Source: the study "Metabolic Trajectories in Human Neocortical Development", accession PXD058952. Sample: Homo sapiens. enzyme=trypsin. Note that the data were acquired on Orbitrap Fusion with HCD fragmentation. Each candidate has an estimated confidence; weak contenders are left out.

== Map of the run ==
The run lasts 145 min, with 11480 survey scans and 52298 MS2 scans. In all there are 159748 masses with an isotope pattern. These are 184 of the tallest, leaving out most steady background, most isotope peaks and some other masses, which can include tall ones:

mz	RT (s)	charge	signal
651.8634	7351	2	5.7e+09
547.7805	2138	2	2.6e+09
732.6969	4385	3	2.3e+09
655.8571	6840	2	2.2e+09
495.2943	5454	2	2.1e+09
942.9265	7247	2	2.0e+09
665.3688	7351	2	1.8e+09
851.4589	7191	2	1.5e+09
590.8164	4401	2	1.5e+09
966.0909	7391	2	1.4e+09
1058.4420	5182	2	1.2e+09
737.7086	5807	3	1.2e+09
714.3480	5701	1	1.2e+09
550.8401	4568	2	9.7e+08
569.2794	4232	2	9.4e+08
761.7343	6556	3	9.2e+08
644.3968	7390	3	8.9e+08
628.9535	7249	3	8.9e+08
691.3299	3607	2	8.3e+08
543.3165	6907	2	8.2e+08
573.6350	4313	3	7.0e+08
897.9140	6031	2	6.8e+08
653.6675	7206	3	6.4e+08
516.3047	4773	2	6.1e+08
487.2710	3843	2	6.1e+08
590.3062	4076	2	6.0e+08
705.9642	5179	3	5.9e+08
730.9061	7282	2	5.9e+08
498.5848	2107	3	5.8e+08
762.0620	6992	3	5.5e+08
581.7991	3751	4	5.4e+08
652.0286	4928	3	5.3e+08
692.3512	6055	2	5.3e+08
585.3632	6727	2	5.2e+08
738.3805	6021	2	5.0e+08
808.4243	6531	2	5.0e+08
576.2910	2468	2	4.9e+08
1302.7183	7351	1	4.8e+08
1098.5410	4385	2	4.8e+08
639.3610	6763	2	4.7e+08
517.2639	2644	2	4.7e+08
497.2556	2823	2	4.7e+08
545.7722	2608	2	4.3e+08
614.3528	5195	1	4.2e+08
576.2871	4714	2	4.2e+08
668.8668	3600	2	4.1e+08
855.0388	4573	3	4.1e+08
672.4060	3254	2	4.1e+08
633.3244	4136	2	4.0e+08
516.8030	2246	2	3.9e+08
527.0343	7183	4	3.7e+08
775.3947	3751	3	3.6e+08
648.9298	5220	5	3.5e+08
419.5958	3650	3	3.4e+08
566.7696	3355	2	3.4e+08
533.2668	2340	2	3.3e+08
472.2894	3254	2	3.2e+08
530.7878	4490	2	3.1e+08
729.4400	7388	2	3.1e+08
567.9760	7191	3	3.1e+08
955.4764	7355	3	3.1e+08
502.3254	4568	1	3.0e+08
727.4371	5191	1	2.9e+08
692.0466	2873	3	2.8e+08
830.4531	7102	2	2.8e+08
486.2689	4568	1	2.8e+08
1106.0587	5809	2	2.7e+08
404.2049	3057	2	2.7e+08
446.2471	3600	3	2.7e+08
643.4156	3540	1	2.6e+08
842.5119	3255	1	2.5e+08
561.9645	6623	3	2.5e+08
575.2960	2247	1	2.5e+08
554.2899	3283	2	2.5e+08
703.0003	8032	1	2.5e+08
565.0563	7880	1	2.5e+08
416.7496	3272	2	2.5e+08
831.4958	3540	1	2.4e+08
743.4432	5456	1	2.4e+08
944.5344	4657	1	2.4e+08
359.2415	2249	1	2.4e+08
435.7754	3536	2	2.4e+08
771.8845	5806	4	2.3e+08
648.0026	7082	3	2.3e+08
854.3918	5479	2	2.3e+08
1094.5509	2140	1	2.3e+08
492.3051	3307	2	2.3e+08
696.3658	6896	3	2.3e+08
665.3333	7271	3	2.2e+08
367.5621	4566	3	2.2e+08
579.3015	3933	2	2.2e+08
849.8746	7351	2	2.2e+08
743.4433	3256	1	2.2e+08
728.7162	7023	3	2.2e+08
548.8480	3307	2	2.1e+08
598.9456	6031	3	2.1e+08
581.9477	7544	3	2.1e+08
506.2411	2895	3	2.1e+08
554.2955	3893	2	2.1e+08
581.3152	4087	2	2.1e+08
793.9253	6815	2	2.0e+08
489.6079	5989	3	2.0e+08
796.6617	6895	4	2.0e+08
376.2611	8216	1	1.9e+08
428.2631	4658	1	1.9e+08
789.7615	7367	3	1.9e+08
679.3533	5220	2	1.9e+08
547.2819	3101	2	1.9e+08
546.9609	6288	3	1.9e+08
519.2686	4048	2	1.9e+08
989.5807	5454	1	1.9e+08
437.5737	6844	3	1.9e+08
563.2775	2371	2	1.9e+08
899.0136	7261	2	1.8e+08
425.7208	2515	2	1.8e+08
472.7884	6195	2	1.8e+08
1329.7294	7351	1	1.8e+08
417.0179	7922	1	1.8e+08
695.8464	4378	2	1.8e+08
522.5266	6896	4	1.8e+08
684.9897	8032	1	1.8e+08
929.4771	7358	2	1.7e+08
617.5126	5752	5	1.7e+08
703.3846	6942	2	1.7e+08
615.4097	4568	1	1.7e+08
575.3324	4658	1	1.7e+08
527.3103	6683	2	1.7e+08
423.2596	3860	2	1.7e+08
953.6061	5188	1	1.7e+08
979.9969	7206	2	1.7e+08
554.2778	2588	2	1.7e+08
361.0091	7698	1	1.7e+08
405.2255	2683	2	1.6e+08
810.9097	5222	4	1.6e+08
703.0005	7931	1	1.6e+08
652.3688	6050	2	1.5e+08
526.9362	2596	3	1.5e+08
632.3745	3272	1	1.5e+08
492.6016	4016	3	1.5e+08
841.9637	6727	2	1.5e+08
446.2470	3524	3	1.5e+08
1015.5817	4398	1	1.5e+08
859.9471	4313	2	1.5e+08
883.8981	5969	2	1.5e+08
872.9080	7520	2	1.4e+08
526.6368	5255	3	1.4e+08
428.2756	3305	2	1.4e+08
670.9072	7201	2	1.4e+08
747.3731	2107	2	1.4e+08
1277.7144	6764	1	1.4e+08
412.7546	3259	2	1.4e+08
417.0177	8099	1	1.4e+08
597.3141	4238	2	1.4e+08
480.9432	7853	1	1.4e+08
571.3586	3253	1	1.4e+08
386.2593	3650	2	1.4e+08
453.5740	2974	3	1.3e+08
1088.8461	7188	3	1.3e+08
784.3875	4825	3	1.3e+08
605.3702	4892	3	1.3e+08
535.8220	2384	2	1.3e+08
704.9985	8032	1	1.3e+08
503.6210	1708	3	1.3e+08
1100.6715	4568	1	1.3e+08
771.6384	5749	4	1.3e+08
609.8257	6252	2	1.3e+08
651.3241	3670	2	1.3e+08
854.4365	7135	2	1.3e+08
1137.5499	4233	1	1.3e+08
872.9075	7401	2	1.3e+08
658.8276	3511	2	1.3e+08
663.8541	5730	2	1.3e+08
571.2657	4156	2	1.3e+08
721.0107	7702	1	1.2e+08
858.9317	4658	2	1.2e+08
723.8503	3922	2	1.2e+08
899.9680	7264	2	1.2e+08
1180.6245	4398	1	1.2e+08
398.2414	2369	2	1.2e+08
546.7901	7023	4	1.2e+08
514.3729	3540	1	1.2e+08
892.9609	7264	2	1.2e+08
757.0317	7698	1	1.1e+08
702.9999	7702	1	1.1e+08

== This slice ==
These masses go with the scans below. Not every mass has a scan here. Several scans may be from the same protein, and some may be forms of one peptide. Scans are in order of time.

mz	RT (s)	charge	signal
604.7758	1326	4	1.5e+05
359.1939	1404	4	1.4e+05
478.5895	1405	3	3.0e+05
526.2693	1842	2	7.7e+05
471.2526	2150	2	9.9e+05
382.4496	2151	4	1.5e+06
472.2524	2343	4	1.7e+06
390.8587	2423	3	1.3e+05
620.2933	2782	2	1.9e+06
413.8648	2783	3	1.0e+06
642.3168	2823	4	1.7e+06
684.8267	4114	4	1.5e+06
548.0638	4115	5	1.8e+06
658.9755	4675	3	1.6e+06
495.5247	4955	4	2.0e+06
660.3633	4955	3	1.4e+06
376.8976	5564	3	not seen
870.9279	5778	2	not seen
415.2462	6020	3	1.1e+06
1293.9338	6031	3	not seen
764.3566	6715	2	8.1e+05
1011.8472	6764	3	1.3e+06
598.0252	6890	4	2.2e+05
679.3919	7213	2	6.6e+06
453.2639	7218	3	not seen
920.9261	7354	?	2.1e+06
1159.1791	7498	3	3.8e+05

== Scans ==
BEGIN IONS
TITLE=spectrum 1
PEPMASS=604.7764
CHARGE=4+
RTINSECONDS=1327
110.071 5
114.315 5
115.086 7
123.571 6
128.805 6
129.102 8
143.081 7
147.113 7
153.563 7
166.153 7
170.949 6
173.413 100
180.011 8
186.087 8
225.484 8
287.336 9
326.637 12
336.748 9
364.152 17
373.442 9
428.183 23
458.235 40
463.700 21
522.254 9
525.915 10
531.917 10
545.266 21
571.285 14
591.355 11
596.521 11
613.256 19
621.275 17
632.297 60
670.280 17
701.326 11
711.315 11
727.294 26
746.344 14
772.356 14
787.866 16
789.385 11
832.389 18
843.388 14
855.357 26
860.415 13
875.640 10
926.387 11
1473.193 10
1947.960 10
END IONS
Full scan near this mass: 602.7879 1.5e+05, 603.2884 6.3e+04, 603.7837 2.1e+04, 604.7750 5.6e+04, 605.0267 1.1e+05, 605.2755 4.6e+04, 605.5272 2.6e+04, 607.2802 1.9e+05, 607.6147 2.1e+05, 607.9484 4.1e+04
Assigned peaks: 110.071: immonium H, 115.086: int AA-CO, 143.081: int AA, 186.087: int GQ, 326.637: b7-H2O^2, 364.152: b8^2, 428.183: b9^2, 458.235: y4, 463.700: b10^2, 545.266: y5, 613.256: b6, 632.297: y6, 670.280: b7, 701.326: y13-H2O^2, 727.294: b8, 772.356: y15-H2O^2, 855.357: b9, 926.387: b10
Candidate peptides:
1. HAETSSGGQAASSQEQ(deam)ARSSPGER	low, 40%
2. HAETSSGGQAASSQ(deam)EQARSSPGER	very low, 35%
3. HAETSSGGQAASSQEQARSSPGER selected as M+1	very low, 15%
The extra dalton could be deamidation or an isotope peak.

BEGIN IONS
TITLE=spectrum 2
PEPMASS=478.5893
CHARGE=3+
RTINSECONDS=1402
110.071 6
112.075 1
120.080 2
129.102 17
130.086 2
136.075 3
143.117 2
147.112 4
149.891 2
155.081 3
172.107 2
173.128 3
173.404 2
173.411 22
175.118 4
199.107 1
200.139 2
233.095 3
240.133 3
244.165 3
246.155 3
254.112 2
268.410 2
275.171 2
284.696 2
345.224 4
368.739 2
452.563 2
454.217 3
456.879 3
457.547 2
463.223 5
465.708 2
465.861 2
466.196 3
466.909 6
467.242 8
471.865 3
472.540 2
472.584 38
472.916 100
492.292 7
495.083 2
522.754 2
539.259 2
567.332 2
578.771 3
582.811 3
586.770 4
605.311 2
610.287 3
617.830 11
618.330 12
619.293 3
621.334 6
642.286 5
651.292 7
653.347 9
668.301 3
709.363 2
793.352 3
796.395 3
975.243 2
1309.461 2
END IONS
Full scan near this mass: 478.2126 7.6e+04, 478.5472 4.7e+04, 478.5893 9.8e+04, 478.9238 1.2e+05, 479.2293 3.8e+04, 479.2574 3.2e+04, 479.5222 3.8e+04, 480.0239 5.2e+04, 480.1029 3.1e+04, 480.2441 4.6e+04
Assigned peaks: 120.080: immonium F, 172.107: a2, 175.118: y1, 246.155: y2, 254.112: b3-NH3, 345.224: y3, 463.223: b8-NH3^2, 472.584: prec-H2O^3, 472.916: prec-NH3^3, 492.292: y4, 539.259: b5-NH3, 617.830: y10^2, 618.330: y10^2+i, 621.334: y5, 653.347: y11^2, 668.301: b6-NH3, 796.395: b7-NH3
Candidate peptides:
1. QAAEREKEFVAR	high, 99%

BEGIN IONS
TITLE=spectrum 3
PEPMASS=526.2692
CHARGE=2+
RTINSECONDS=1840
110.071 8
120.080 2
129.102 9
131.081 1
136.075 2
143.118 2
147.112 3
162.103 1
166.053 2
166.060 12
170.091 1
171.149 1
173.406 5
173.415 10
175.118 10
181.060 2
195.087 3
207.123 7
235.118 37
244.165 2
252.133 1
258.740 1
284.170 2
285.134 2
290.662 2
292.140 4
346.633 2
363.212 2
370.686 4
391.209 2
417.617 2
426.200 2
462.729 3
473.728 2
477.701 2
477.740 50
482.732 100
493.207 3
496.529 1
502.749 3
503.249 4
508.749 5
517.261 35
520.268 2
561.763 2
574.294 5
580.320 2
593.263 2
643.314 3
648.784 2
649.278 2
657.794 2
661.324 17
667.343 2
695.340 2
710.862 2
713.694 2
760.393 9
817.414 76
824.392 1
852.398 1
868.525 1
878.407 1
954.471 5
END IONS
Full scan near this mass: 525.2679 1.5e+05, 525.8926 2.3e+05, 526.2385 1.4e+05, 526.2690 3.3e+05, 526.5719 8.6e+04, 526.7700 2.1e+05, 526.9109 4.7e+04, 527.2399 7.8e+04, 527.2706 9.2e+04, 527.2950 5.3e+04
Assigned peaks: 110.071: immonium H, 175.118: y1, 195.087: int HG, 207.123: a2, 235.118: b2, 292.140: b3, 363.212: a4, 391.209: b4, 477.740: y9^2, 517.261: prec-H2O^2, 574.294: y5, 643.314: y6-H2O, 661.324: y6, 760.393: y7, 817.414: y8, 954.471: y9
Candidate peptides:
1. PHGVSGVQDR	high, 99%

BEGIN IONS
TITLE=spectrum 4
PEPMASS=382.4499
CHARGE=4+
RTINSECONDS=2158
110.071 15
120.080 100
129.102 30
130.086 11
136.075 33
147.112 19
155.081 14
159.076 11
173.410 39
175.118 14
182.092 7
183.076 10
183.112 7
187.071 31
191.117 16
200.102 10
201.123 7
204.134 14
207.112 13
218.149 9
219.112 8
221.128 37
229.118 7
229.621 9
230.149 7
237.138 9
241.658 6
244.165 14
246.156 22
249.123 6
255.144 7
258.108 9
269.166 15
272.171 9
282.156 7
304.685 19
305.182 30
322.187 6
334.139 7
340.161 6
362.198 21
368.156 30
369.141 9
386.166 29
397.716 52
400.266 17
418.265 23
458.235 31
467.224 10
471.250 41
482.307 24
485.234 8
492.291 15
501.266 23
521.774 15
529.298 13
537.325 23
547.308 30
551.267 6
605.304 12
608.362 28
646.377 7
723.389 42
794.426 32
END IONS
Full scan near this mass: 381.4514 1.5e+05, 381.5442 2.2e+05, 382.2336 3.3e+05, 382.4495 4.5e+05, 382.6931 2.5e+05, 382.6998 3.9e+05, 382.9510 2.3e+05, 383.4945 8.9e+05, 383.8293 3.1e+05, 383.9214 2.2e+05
Assigned peaks: 110.071: immonium H, 120.080: immonium F, 129.102: y1-H2O, 130.086: y1-NH3, 147.112: y1, 159.076: int GE-CO, 182.092: b2-H2O, 183.076: b2-NH3, 183.112: int VT-H2O, 187.071: int GE, 191.117: int FA-CO, 200.102: b2, 201.123: int VT, 219.112: int FA, 221.128: int TF-CO, 229.118: int EV, 244.165: y2, 249.123: int TF, 258.108: int AGE, 269.166: y4^2, 304.685: y5^2, 334.139: int FAD, 362.198: y6^2, 368.156: b4-H2O, 369.141: b4-NH3, 386.166: b4, 397.716: y7^2, 400.266: y3, 467.224: b5-H2O, 471.250: y8^2, 485.234: b5, 521.774: y9^2, 537.325: y4, 608.362: y5, 723.389: y6, 794.426: y7
Candidate peptides:
1. QAGEVTFADAHRPK	high, 99%

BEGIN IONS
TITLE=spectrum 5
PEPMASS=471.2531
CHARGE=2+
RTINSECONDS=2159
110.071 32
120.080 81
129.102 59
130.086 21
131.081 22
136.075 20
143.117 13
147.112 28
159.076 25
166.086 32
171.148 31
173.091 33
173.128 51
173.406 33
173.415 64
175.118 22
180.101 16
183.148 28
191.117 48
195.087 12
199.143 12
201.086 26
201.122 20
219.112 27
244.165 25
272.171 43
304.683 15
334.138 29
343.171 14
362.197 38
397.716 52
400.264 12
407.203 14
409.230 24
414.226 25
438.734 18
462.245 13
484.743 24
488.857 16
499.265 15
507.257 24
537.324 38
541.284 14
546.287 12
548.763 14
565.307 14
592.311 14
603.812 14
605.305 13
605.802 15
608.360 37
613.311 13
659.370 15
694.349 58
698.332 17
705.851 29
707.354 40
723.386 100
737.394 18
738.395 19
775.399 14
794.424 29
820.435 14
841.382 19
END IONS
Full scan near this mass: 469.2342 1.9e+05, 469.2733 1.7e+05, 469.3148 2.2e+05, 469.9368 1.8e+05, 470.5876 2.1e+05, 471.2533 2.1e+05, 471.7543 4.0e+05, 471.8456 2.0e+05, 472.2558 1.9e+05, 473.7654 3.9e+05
Relative to scan 4, the neutral mass is about 585.28 Da lighter. The two peak together, so the shorter may have broken off the longer in the ion source. Shared peaks include scan 4's y3, y4, y5, y5^2, y6, y6^2, y7 and y7^2.
Assigned peaks: 110.071: immonium H, 120.080: immonium F, 129.102: y1-H2O, 130.086: y1-NH3, 147.112: y1, 191.117: a2, 219.112: b2, 244.165: y2, 304.683: y5^2, 334.138: b3, 362.197: y6^2, 397.716: y7^2, 400.264: y3, 462.245: prec-H2O^2, 537.324: y4, 608.360: y5, 698.332: b6, 723.386: y6, 794.424: y7
Candidate peptides:
1. FADAHRPK	high, 99%

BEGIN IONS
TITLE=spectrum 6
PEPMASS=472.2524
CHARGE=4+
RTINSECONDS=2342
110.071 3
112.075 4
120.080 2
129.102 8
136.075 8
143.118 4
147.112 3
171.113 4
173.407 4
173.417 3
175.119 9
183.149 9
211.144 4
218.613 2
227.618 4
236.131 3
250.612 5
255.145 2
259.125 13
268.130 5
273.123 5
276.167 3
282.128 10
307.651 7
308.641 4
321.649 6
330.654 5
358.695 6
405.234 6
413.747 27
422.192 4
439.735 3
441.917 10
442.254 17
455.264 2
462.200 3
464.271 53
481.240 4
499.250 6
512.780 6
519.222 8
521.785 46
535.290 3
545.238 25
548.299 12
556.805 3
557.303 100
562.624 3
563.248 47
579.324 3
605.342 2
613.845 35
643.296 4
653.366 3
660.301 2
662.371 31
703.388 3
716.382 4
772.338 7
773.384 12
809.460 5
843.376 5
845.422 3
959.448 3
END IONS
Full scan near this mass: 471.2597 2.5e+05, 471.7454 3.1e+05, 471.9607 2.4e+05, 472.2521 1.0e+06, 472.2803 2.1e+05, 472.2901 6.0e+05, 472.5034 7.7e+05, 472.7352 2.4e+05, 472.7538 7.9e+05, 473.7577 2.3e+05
Assigned peaks: 175.119: y1, 183.149: int PL-CO, 211.144: int PL, 273.123: b5-H2O^2, 276.167: y2, 282.128: b5^2, 321.649: b6-H2O^2, 330.654: b6^2, 405.234: y7-NH3^2, 413.747: y7^2, 441.917: y12^3, 455.264: y4-NH3, 462.200: b4, 464.271: y8^2, 499.250: b5-CH4SO, 512.780: y9-H2O^2, 521.785: y9^2, 545.238: b5-H2O, 548.299: y10-H2O^2, 557.303: y10^2, 563.248: b5, 613.845: y11^2, 653.366: y12-H2O^2, 660.301: b6, 662.371: y12^2, 773.384: b7, 809.460: y7-NH3, 959.448: b9
Candidate peptides:
1. KEM(ox)GTPLADTPTRPVTR	high, 99%

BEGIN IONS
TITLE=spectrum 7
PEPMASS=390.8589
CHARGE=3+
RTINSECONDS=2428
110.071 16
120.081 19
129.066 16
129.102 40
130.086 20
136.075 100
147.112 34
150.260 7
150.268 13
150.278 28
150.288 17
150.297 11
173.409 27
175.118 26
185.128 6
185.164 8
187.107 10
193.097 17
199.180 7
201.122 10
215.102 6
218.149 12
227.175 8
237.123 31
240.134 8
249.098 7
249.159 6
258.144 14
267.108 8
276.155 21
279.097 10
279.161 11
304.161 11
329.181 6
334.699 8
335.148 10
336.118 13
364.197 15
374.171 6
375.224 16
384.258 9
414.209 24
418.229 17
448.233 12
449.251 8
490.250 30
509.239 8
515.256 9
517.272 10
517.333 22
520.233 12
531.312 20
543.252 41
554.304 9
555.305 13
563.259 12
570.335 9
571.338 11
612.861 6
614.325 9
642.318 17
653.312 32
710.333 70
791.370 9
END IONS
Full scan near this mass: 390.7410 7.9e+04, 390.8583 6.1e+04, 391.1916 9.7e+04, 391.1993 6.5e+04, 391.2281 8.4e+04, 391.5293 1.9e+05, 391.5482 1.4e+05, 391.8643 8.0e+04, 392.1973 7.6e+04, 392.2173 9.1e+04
Assigned peaks: 110.071: immonium H, 175.118: y1, 335.148: y2, 448.233: y3, 509.239: b4, 520.233: y8-H2O^2, 563.259: y4, 791.370: y6
Candidate peptides:
1. LEHEVDLC(cam)R	fairly high, 90%
Looks chimeric with: RAADEVLAEAK (3+, m/z 391.55): 147.112: y1, 218.149: y2, 414.209: b4, 418.229: y4, 531.312: y5, 543.252: b5, 642.318: b6

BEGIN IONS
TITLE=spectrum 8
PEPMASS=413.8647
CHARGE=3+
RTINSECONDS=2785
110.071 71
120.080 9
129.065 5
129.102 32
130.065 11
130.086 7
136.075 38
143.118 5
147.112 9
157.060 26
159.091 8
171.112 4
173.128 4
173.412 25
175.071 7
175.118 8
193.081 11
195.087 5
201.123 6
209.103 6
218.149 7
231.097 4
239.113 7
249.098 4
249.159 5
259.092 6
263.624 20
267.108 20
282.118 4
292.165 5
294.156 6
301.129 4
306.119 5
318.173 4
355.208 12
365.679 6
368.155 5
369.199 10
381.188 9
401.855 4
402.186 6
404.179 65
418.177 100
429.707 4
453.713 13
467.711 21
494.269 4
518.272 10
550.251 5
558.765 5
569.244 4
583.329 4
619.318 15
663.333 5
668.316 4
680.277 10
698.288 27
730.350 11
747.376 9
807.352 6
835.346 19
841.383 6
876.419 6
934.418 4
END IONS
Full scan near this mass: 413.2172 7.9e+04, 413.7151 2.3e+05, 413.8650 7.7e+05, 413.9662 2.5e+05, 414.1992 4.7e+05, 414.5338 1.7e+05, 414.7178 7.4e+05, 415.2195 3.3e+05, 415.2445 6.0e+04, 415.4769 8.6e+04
Assigned peaks: 110.071: immonium H, 159.091: immonium W, 175.071: y2-H2O, 193.081: y2, 239.113: a2, 249.098: b2-H2O, 267.108: b2, 282.118: int SGH, 294.156: int GHV, 368.155: b3, 381.188: int SGHV, 418.177: b7^2, 467.711: b8^2, 558.765: b10-H2O^2, 680.277: b6-H2O, 698.288: b6, 807.352: a7, 835.346: b7, 934.418: b8
Candidate peptides:
1. HETWSGHVISS	high, 99%
Looks chimeric with: LYKEELEQTYHAK (4+, m/z 413.72): 147.112: y1, 218.149: y2, 355.208: y3, 518.272: y4, 619.318: y5, 663.333: b5, 747.376: y6, 876.419: y7

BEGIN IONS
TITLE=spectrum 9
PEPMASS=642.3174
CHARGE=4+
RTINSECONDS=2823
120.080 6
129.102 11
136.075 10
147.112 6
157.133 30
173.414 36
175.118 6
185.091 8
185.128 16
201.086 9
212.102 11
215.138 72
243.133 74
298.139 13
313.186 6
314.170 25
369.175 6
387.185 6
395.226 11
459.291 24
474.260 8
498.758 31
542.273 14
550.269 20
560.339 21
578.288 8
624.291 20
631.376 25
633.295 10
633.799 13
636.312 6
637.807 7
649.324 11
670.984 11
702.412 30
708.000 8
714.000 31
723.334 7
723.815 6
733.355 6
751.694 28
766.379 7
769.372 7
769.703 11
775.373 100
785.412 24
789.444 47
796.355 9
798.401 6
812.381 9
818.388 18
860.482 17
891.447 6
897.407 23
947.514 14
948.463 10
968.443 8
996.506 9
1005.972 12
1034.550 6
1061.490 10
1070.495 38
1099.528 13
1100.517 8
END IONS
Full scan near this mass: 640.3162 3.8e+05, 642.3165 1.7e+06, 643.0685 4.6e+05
Assigned peaks: 129.102: y1-H2O, 147.112: y1, 157.133: int AI-CO, 185.091: int PS, 185.128: int AI, 201.086: int EA, 215.138: a2, 243.133: b2, 313.186: int PSK, 314.170: b3, 395.226: y8^2, 459.291: y4, 474.260: y10^2, 560.339: y5, 631.376: y6, 637.807: prec-H2O^4, 670.984: y20^3, 702.412: y7, 714.000: y21^3, 723.334: b13^2, 751.694: y22^3, 775.373: y23^3, 789.444: y8, 818.388: y24^3, 860.482: y9, 947.514: y10, 948.463: y19^2, 968.443: b19^2, 1005.972: y20^2, 1034.550: y11, 1061.490: y21-H2O^2, 1070.495: y21^2
Candidate peptides:
1. LEAIEDDSVKETDSSSASAATPSKK	high, 99%

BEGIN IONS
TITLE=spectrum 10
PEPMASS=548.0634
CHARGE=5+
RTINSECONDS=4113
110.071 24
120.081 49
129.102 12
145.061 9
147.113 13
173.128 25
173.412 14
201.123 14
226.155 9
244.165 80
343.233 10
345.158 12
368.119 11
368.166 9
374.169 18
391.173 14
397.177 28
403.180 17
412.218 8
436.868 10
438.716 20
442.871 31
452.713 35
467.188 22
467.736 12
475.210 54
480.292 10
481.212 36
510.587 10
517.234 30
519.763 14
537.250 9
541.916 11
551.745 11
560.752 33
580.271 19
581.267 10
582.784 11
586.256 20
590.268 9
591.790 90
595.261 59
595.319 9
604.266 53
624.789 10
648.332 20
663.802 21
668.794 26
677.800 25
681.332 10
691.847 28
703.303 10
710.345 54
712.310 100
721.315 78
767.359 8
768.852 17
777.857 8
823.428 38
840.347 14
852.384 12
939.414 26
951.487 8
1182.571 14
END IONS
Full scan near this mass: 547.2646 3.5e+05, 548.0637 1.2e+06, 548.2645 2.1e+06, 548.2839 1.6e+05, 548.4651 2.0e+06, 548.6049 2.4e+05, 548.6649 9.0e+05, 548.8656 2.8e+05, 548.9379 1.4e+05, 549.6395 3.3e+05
Assigned peaks: 110.071: immonium H, 120.081: immonium F, 129.102: y1-H2O, 145.061: int SG, 147.113: y1, 173.128: int SL-CO, 201.123: int SL, 226.155: y2-H2O, 244.165: y2, 343.233: y3, 345.158: b9^3, 368.119: int DDH, 374.169: b10^3, 403.180: b11^3, 412.218: y7^2, 452.713: b8^2, 467.188: int DDHV, 467.736: y8-NH3^2, 480.292: y4, 481.212: b13^3, 510.587: y14^3, 517.234: b9^2, 519.763: y9^2, 551.745: b10-H2O^2, 560.752: b10^2, 582.784: y11-H2O^2, 591.790: y11^2, 595.261: b11-H2O^2, 595.319: y5, 604.266: b11^2, 648.332: y12^2, 668.794: b12-H2O^2, 677.800: b12^2, 691.847: y13^2, 710.345: y6, 712.310: b13-H2O^2, 721.315: b13^2, 767.359: b7, 768.852: b14-H2O^2, 777.857: b14^2, 823.428: y7, 951.487: y8, 1182.571: y11
Candidate peptides:
1. HGGMRDLHESSFSLSGSQIDDHVPK	high, 99%

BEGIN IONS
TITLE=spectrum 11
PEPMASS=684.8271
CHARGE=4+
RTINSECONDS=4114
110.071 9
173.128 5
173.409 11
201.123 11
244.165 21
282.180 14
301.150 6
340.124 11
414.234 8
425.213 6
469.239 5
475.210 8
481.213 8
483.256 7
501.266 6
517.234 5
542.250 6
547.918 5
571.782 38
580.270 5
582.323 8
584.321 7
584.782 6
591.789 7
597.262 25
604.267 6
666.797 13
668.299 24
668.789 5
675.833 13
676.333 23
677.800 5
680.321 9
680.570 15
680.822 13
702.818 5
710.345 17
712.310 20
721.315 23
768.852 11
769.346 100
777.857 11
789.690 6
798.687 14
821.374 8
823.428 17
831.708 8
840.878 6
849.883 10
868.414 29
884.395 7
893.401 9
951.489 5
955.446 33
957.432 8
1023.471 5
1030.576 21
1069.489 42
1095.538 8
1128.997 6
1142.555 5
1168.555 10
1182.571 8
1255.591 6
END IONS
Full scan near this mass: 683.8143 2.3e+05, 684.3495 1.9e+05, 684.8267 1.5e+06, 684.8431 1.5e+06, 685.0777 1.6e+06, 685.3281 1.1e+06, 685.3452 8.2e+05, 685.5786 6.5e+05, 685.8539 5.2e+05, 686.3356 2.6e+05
Same neutral mass as scan 10, at another charge and at about the same time. Shared peaks include that scan's b13^3, b14^2, y2, y6, y7, y8, y11 and y11^2.
Assigned peaks: 110.071: immonium H, 173.128: int SL-CO, 201.123: int SL, 244.165: y2, 481.213: b13^3, 517.234: b9^2, 547.918: b15^3, 591.789: y11^2, 604.267: b11^2, 668.789: b12-H2O^2, 677.800: b12^2, 680.321: prec-H2O^4, 680.570: prec-NH3^4, 680.822: prec-NH3^4+i, 710.345: y6, 712.310: b13-H2O^2, 721.315: b13^2, 768.852: b14-H2O^2, 769.346: b14-NH3^2, 777.857: b14^2, 798.687: b22^3, 821.374: b15^2, 823.428: y7, 831.708: b23^3, 840.878: b16-H2O^2, 849.883: b16^2, 884.395: b17-H2O^2, 893.401: b17^2, 951.489: y8, 957.432: b18^2, 1095.538: y10, 1128.997: b21^2, 1168.555: y21-H2O^2, 1182.571: y11
Candidate peptides:
1. HGGMRDLHESSFSLSGSQIDDHVPK	high, 99%

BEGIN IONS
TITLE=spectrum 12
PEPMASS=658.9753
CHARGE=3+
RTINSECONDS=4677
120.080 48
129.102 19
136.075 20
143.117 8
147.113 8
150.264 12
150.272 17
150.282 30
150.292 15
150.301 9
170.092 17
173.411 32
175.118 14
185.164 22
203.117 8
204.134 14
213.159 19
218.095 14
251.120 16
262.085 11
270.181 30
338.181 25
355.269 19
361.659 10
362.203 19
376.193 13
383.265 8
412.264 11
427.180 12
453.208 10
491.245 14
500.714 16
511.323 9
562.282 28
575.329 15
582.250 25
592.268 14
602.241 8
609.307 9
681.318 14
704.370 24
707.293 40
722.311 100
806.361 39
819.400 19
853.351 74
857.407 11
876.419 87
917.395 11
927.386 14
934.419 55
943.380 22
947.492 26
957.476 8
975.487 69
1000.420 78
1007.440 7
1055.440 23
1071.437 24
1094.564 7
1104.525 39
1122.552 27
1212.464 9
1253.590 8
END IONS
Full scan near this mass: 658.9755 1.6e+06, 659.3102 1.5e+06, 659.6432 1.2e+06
Assigned peaks: 120.080: immonium F, 129.102: y1-H2O, 136.075: immonium Y, 147.113: y1, 204.134: y2, 361.659: y7^2, 362.203: y4, 412.264: b4, 427.180: y8^2, 491.245: y5, 500.714: y9^2, 562.282: y6, 575.329: b5, 704.370: b6, 722.311: y7, 819.400: b7, 853.351: y8, 876.419: b8, 947.492: a9, 957.476: b9-H2O, 975.487: b9, 1000.420: y9, 1094.564: a10, 1122.552: b10, 1253.590: b11
Candidate peptides:
1. GRVVYEN(deam)GVFMC(cam)AEGTGK	high, 99%

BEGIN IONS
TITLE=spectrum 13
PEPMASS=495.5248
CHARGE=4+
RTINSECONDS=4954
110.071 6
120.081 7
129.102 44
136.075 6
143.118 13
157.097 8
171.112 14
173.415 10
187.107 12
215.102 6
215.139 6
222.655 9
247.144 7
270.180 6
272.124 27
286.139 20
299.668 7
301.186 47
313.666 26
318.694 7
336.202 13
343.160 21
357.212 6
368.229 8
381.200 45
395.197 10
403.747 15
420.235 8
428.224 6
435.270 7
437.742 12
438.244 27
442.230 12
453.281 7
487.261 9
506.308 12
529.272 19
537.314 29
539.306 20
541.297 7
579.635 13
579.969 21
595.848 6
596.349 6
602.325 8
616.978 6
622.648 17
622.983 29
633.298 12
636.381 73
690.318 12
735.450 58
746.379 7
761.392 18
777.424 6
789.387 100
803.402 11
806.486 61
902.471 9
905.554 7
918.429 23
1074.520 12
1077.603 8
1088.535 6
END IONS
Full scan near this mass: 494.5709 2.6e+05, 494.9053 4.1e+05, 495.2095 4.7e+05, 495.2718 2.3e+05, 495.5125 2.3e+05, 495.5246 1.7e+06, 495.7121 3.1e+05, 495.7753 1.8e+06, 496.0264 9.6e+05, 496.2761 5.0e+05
Assigned peaks: 110.071: immonium H, 129.102: a2, 136.075: immonium Y, 143.118: int LG-CO, 157.097: b2, 171.112: int LG, 187.107: y2-NH3, 215.102: int VD, 270.180: int VAV, 272.124: b3, 286.139: int LGD, 301.186: y3, 313.666: b6^2, 318.694: y6^2, 336.202: int VVH, 343.160: int GDVA, 368.229: y7^2, 395.197: b7^2, 403.747: y8^2, 420.235: y4-H2O, 428.224: b4, 435.270: int VVVH, 438.244: y4, 453.281: y9^2, 529.272: b5, 537.314: y5, 539.306: y11^2, 595.848: y12^2, 596.349: y12^2+i, 636.381: y6, 735.450: y7, 761.392: a7, 789.387: b7, 806.486: y8, 902.471: b8, 905.554: y9, 1074.520: b10, 1077.603: y11
Candidate peptides:
1. GVDRTPYLGDVAVVVHPGK	high, 99%

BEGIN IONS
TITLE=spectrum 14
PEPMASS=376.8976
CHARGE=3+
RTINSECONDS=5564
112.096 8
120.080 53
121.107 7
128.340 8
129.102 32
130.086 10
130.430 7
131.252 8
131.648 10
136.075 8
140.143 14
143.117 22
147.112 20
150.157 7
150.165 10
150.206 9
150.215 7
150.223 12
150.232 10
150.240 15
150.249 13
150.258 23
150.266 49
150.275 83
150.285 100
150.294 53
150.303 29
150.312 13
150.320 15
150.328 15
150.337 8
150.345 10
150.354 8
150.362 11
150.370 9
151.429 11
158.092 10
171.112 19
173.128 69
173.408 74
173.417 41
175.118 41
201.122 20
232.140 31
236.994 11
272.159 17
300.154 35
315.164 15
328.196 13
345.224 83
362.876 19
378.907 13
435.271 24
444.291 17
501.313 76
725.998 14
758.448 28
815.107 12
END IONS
Assigned peaks: 158.092: y1-NH3, 173.128: a2, 175.118: y1, 201.122: b2, 232.140: y2, 272.159: b3, 315.164: int AVSG, 328.196: y3-NH3, 345.224: y3, 444.291: y4, 501.313: y5, 758.448: y8
Candidate peptides:
1. SLAVSGLGVIGR	high, 99%

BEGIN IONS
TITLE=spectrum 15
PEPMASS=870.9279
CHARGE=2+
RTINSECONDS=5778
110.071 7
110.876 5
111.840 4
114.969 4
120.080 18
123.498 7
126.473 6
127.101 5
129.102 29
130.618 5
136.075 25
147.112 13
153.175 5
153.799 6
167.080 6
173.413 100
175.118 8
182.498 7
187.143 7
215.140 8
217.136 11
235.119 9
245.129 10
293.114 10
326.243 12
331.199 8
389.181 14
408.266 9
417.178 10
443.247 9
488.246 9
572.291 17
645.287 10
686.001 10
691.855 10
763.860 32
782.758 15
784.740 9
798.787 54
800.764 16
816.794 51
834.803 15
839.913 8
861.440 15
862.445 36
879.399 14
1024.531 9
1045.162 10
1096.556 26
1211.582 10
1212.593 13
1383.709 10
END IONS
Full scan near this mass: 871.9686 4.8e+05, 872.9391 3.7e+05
Assigned peaks: 110.071: immonium H, 129.102: y1-H2O, 136.075: immonium Y, 147.112: y1, 217.136: a2, 245.129: b2, 389.181: a4, 417.178: b4, 488.246: int LPNY, 645.287: b6, 862.445: y7, 879.399: b8, 1096.556: y9, 1211.582: y10, 1212.593: y10+i
Candidate peptides:
1. MLDGLDPHPMLPNYK	fairly high, 90%

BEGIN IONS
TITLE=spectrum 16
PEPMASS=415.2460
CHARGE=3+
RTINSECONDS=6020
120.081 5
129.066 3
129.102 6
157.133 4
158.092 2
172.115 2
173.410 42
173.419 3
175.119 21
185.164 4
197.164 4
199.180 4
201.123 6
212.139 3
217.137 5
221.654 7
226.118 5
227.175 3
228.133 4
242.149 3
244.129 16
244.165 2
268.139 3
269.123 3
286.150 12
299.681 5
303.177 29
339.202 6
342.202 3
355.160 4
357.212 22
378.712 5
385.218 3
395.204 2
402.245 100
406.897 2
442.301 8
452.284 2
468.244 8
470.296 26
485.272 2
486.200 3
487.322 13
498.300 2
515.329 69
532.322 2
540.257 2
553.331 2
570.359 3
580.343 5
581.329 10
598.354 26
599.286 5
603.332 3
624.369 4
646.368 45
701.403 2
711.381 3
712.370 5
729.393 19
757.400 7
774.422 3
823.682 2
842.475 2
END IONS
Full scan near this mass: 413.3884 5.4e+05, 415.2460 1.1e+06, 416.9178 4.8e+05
Assigned peaks: 158.092: y1-NH3, 175.119: y1, 199.180: int LI-CO, 226.118: b2-H2O, 227.175: int LI, 228.133: int VQ, 242.149: int IQ, 244.129: b2, 286.150: y2-NH3, 299.681: b5^2, 303.177: y2, 339.202: b3-H2O, 342.202: int DLI, 357.212: b3, 385.218: y3-NH3, 402.245: y3, 442.301: a4, 452.284: b4-H2O, 470.296: b4, 498.300: y4-NH3, 515.329: y4, 570.359: a5, 580.343: b5-H2O, 581.329: b5-NH3, 598.354: b5, 646.368: y5, 701.403: a6, 711.381: b6-H2O, 712.370: b6-NH3, 729.393: b6, 757.400: y6-NH3, 774.422: y6, 842.475: b7
Candidate peptides:
1. KDLIQMLVQR	high, 99%

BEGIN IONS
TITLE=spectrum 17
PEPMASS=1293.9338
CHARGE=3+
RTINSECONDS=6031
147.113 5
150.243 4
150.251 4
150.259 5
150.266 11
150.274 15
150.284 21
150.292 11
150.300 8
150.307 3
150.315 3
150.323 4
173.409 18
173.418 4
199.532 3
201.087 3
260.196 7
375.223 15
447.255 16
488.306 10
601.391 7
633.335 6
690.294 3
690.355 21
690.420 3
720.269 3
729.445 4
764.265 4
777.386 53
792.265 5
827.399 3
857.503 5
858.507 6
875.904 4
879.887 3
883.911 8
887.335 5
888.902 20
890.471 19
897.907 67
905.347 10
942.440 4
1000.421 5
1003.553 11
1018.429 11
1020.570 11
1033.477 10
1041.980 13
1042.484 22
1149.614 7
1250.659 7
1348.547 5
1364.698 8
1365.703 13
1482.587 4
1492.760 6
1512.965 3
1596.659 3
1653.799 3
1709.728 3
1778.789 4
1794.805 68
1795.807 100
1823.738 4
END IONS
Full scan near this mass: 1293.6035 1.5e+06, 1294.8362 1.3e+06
Assigned peaks: -
Candidate peptides: unassigned

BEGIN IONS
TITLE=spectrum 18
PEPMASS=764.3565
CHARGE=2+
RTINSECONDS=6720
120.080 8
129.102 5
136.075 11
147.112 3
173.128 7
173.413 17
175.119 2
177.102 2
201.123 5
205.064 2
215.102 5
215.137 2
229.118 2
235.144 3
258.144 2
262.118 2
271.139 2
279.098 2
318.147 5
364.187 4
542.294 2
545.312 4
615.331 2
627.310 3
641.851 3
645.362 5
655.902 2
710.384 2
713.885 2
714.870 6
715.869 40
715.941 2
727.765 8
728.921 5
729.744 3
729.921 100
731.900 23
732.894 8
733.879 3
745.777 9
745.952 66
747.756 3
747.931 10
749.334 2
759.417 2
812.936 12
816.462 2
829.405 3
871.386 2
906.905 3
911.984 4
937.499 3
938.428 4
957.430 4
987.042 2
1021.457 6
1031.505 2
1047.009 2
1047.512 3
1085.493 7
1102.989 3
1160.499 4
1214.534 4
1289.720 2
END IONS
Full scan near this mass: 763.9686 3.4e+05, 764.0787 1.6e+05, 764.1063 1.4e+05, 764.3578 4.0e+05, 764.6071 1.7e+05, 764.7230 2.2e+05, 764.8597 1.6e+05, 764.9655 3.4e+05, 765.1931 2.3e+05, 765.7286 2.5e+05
Assigned peaks: 120.080: immonium F, 129.102: y1-H2O, 136.075: immonium Y, 147.112: y1, 215.102: b2, 545.312: y5, 938.428: y8, 1085.493: y9, 1214.534: y10
Candidate peptides:
1. VDVEFDYDGPLMK	fairly high, 90%

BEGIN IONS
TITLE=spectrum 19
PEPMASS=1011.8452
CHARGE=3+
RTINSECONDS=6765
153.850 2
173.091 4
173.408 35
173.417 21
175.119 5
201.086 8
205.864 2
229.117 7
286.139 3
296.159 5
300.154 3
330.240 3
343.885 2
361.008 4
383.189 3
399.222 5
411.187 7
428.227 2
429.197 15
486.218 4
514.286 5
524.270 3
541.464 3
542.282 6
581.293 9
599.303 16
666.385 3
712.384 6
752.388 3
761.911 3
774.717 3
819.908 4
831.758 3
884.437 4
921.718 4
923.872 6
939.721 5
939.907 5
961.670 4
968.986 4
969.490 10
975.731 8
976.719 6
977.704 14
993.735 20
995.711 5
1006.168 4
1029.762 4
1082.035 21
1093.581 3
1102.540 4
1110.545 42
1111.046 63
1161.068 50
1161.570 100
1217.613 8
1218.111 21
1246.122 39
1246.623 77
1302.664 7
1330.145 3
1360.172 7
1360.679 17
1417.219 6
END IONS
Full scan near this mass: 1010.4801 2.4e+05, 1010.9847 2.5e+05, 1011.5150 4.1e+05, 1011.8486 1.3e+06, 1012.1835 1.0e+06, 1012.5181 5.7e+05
Assigned peaks: 173.091: a2, 175.119: y1, 201.086: b2, 286.139: int DLG, 296.159: b3-H2O, 300.154: int ALD, 399.222: int LDLG, 411.187: b4-H2O, 429.197: b4, 514.286: a5, 524.270: b5-H2O, 542.282: b5, 581.293: b6-H2O, 599.303: b6, 712.384: b7, 968.986: y17^2, 969.490: y17^2+i, 1082.035: y19^2, 1110.545: y20^2, 1111.046: y20^2+i, 1161.068: y21^2, 1161.570: y21^2+i, 1217.613: y22^2, 1218.111: y22^2+i, 1246.122: y23^2, 1246.623: y23^2+i, 1302.664: y24^2, 1360.172: y25^2, 1360.679: y25^2+i
Candidate peptides:
1. EALDLGITGPEGIEISRPEELEAEATHR selected as M+1	low, 40%

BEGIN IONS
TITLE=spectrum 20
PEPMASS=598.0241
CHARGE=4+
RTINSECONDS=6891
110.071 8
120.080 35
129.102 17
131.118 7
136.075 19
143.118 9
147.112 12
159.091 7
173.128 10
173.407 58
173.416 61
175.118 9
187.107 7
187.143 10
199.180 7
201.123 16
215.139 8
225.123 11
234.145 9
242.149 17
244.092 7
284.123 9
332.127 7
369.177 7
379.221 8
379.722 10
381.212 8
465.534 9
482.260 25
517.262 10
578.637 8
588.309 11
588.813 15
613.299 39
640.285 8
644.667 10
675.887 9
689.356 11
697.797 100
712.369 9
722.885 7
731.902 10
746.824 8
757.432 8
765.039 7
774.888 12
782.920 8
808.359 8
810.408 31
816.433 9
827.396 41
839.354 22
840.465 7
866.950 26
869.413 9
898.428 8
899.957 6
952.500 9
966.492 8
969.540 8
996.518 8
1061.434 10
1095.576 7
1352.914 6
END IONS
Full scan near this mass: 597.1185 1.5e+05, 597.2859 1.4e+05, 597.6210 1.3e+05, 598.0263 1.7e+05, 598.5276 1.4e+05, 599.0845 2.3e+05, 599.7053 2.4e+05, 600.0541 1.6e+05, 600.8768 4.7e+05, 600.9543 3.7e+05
Assigned peaks: 110.071: immonium H, 120.080: immonium F, 129.102: y1-H2O, 147.112: y1, 159.091: immonium W, 234.145: y2, 284.123: int DPA, 381.212: y3, 465.534: b11^3, 482.260: y4, 613.299: y5, 640.285: b10^2, 697.797: b11^2, 712.369: y6, 808.359: b6, 827.396: y7, 839.354: b14^2, 898.428: y8
Candidate peptides:
1. FWAHEHWGLDDPADVMTFSK	high, 99%

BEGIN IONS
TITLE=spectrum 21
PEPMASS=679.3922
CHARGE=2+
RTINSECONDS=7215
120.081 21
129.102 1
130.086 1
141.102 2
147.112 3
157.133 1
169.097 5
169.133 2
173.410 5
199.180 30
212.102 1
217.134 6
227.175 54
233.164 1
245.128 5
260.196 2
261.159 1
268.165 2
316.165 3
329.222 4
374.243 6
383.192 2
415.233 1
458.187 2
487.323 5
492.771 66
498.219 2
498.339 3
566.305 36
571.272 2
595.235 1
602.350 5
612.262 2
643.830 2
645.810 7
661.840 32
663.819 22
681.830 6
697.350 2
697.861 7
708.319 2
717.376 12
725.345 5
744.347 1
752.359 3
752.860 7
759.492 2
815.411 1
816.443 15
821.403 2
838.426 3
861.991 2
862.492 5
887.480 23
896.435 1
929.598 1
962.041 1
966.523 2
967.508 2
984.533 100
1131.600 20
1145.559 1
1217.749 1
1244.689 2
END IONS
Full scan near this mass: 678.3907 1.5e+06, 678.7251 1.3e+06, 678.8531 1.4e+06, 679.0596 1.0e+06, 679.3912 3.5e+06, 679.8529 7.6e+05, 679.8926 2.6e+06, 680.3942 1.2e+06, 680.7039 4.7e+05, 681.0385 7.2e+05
Assigned peaks: 120.081: immonium F, 129.102: y1-H2O, 130.086: y1-NH3, 141.102: int PA-CO, 147.112: y1, 169.097: int PA, 199.180: a2, 217.134: int FP-CO, 227.175: b2, 233.164: int LF-CO, 245.128: int FP, 260.196: y2, 261.159: int LF, 268.165: int PAV, 316.165: int FPA, 374.243: b3, 383.192: int PAVD, 415.233: int FPAV, 458.187: int DDNL, 487.323: y4, 492.771: y9^2, 498.219: int PAVDD, 566.305: y10^2, 602.350: y5, 612.262: int PAVDDN, 717.376: y6, 816.443: y7, 887.480: y8, 966.523: y9-H2O, 967.508: y9-NH3, 984.533: y9, 1131.600: y10, 1244.689: y11
Candidate peptides:
1. LLFPAVDDNLLK	high, 99%

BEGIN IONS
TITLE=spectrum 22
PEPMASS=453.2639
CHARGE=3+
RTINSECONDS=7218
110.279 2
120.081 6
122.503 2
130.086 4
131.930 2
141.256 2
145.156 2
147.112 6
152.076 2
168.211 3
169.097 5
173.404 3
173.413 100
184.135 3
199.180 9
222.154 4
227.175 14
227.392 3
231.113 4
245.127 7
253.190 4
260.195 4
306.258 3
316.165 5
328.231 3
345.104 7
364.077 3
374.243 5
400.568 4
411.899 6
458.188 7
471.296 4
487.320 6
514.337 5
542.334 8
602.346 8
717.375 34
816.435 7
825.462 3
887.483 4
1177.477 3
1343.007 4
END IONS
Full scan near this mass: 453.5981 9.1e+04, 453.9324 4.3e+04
Same neutral mass as scan 21, at another charge and at about the same time. Shared peaks include scan 21's b3, y1, y2, y4, y5, y6, y7 and y8.
Assigned peaks: 120.081: immonium F, 130.086: y1-NH3, 147.112: y1, 199.180: a2, 227.175: b2, 260.195: y2, 316.165: int FPA, 345.104: int DDN, 374.243: b3, 458.188: int DDNL, 471.296: b4, 487.320: y4, 514.337: a5, 542.334: b5, 602.346: y5, 717.375: y6, 816.435: y7, 887.483: y8
Candidate peptides:
1. LLFPAVDDNLLK	high, 99%

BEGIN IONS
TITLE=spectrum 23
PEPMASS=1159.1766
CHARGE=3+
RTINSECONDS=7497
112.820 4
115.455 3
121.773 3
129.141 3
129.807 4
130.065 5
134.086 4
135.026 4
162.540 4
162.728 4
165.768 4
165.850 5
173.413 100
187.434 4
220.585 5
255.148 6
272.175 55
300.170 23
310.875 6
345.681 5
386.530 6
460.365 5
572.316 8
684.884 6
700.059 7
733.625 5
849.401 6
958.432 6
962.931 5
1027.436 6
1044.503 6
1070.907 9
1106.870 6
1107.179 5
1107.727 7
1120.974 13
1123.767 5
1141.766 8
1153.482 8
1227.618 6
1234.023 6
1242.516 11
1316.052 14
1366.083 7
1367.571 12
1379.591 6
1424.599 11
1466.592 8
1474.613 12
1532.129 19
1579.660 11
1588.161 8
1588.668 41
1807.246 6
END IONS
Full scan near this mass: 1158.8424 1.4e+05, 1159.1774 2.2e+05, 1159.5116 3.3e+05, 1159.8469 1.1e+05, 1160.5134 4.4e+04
Assigned peaks: 272.175: a2, 300.170: b2, 572.316: y5, 1044.503: y9, 1120.974: y18^2, 1242.516: y20^2, 1316.052: y21^2, 1474.613: y24^2, 1532.129: y25^2, 1579.660: y26-H2O^2, 1588.668: y26^2
Candidate peptides:
1. WILDTDTFNEWMN(deam)EEDYEVNDDKNPVSR	low, 60%
2. WILDTDTFN(deam)EWMNEEDYEVNDDKNPVSR	very low, 10%
Positional isomers that this scan does not fully resolve.

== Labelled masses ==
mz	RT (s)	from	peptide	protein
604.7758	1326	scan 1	HAETSSGGQAASSQEQ(deam)ARSSPGER (uncertain)	FLG, a contaminant
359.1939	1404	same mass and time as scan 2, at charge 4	QAAEREKEFVAR	STX7
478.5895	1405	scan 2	QAAEREKEFVAR	STX7
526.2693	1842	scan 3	PHGVSGVQDR	DPYSL5
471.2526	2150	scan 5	FADAHRPK	SRSF5
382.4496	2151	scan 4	QAGEVTFADAHRPK	SRSF5
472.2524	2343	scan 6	KEM(ox)GTPLADTPTRPVTR	DPYSL5
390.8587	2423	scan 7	LEHEVDLC(cam)R	HUWE1
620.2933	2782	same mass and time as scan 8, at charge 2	HETWSGHVISS	CARHSP1
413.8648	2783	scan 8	HETWSGHVISS	CARHSP1
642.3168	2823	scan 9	LEAIEDDSVKETDSSSASAATPSKK	USP14
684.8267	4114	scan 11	HGGMRDLHESSFSLSGSQIDDHVPK	DPYSL5
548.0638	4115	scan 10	HGGMRDLHESSFSLSGSQIDDHVPK	DPYSL5
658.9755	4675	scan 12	GRVVYEN(deam)GVFMC(cam)AEGTGK	DPYSL5
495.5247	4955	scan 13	GVDRTPYLGDVAVVVHPGK	DPYSL5
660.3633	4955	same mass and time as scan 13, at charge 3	GVDRTPYLGDVAVVVHPGK	DPYSL5
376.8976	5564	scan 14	SLAVSGLGVIGR	TOP2B
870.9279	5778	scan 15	MLDGLDPHPMLPNYK	TOP2B
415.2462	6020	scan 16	KDLIQMLVQR	TOP2B
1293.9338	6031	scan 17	unlabelled	-
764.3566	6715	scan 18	VDVEFDYDGPLMK	ABAT
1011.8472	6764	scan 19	EALDLGITGPEGIEISRPEELEAEATHR selected as M+1 (only a guess)	DPYSL5, if the peptide is right
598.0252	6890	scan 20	FWAHEHWGLDDPADVMTFSK	ABAT
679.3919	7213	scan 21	LLFPAVDDNLLK	TOP2B
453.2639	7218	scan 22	LLFPAVDDNLLK	TOP2B
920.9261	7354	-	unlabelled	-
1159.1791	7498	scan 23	WILDTDTFNEWMN(deam)EEDYEVNDDKNPVSR (uncertain)	SMARCC2, if the peptide is right

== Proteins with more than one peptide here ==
- Scans 3, 6, 10, 11, 12 and 13: 5 peptides of Dihydropyrimidinase-related protein 5 (DPYSL5, Q9BPU6). These scans cover residues 345-354, 443-460 and 486-546 of its 564 residues. Scan 19 may belong here too.
- Scans 4 and 5: 2 peptides of Serine/arginine-rich splicing factor 5 (SRSF5, Q13243). These scans cover residues 130-143 of its 272 residues.
- Scans 14, 15, 16, 21 and 22: 4 peptides of DNA topoisomerase 2-beta (TOP2B, Q02880). These scans cover residues 488-499, 837-848, 900-914 and 1092-1101 of its 1626 residues.
- Scans 18 and 20: 2 peptides of 4-aminobutyrate aminotransferase, mitochondrial (ABAT, P80404). These scans cover residues 35-47 and 338-357 of its 500 residues.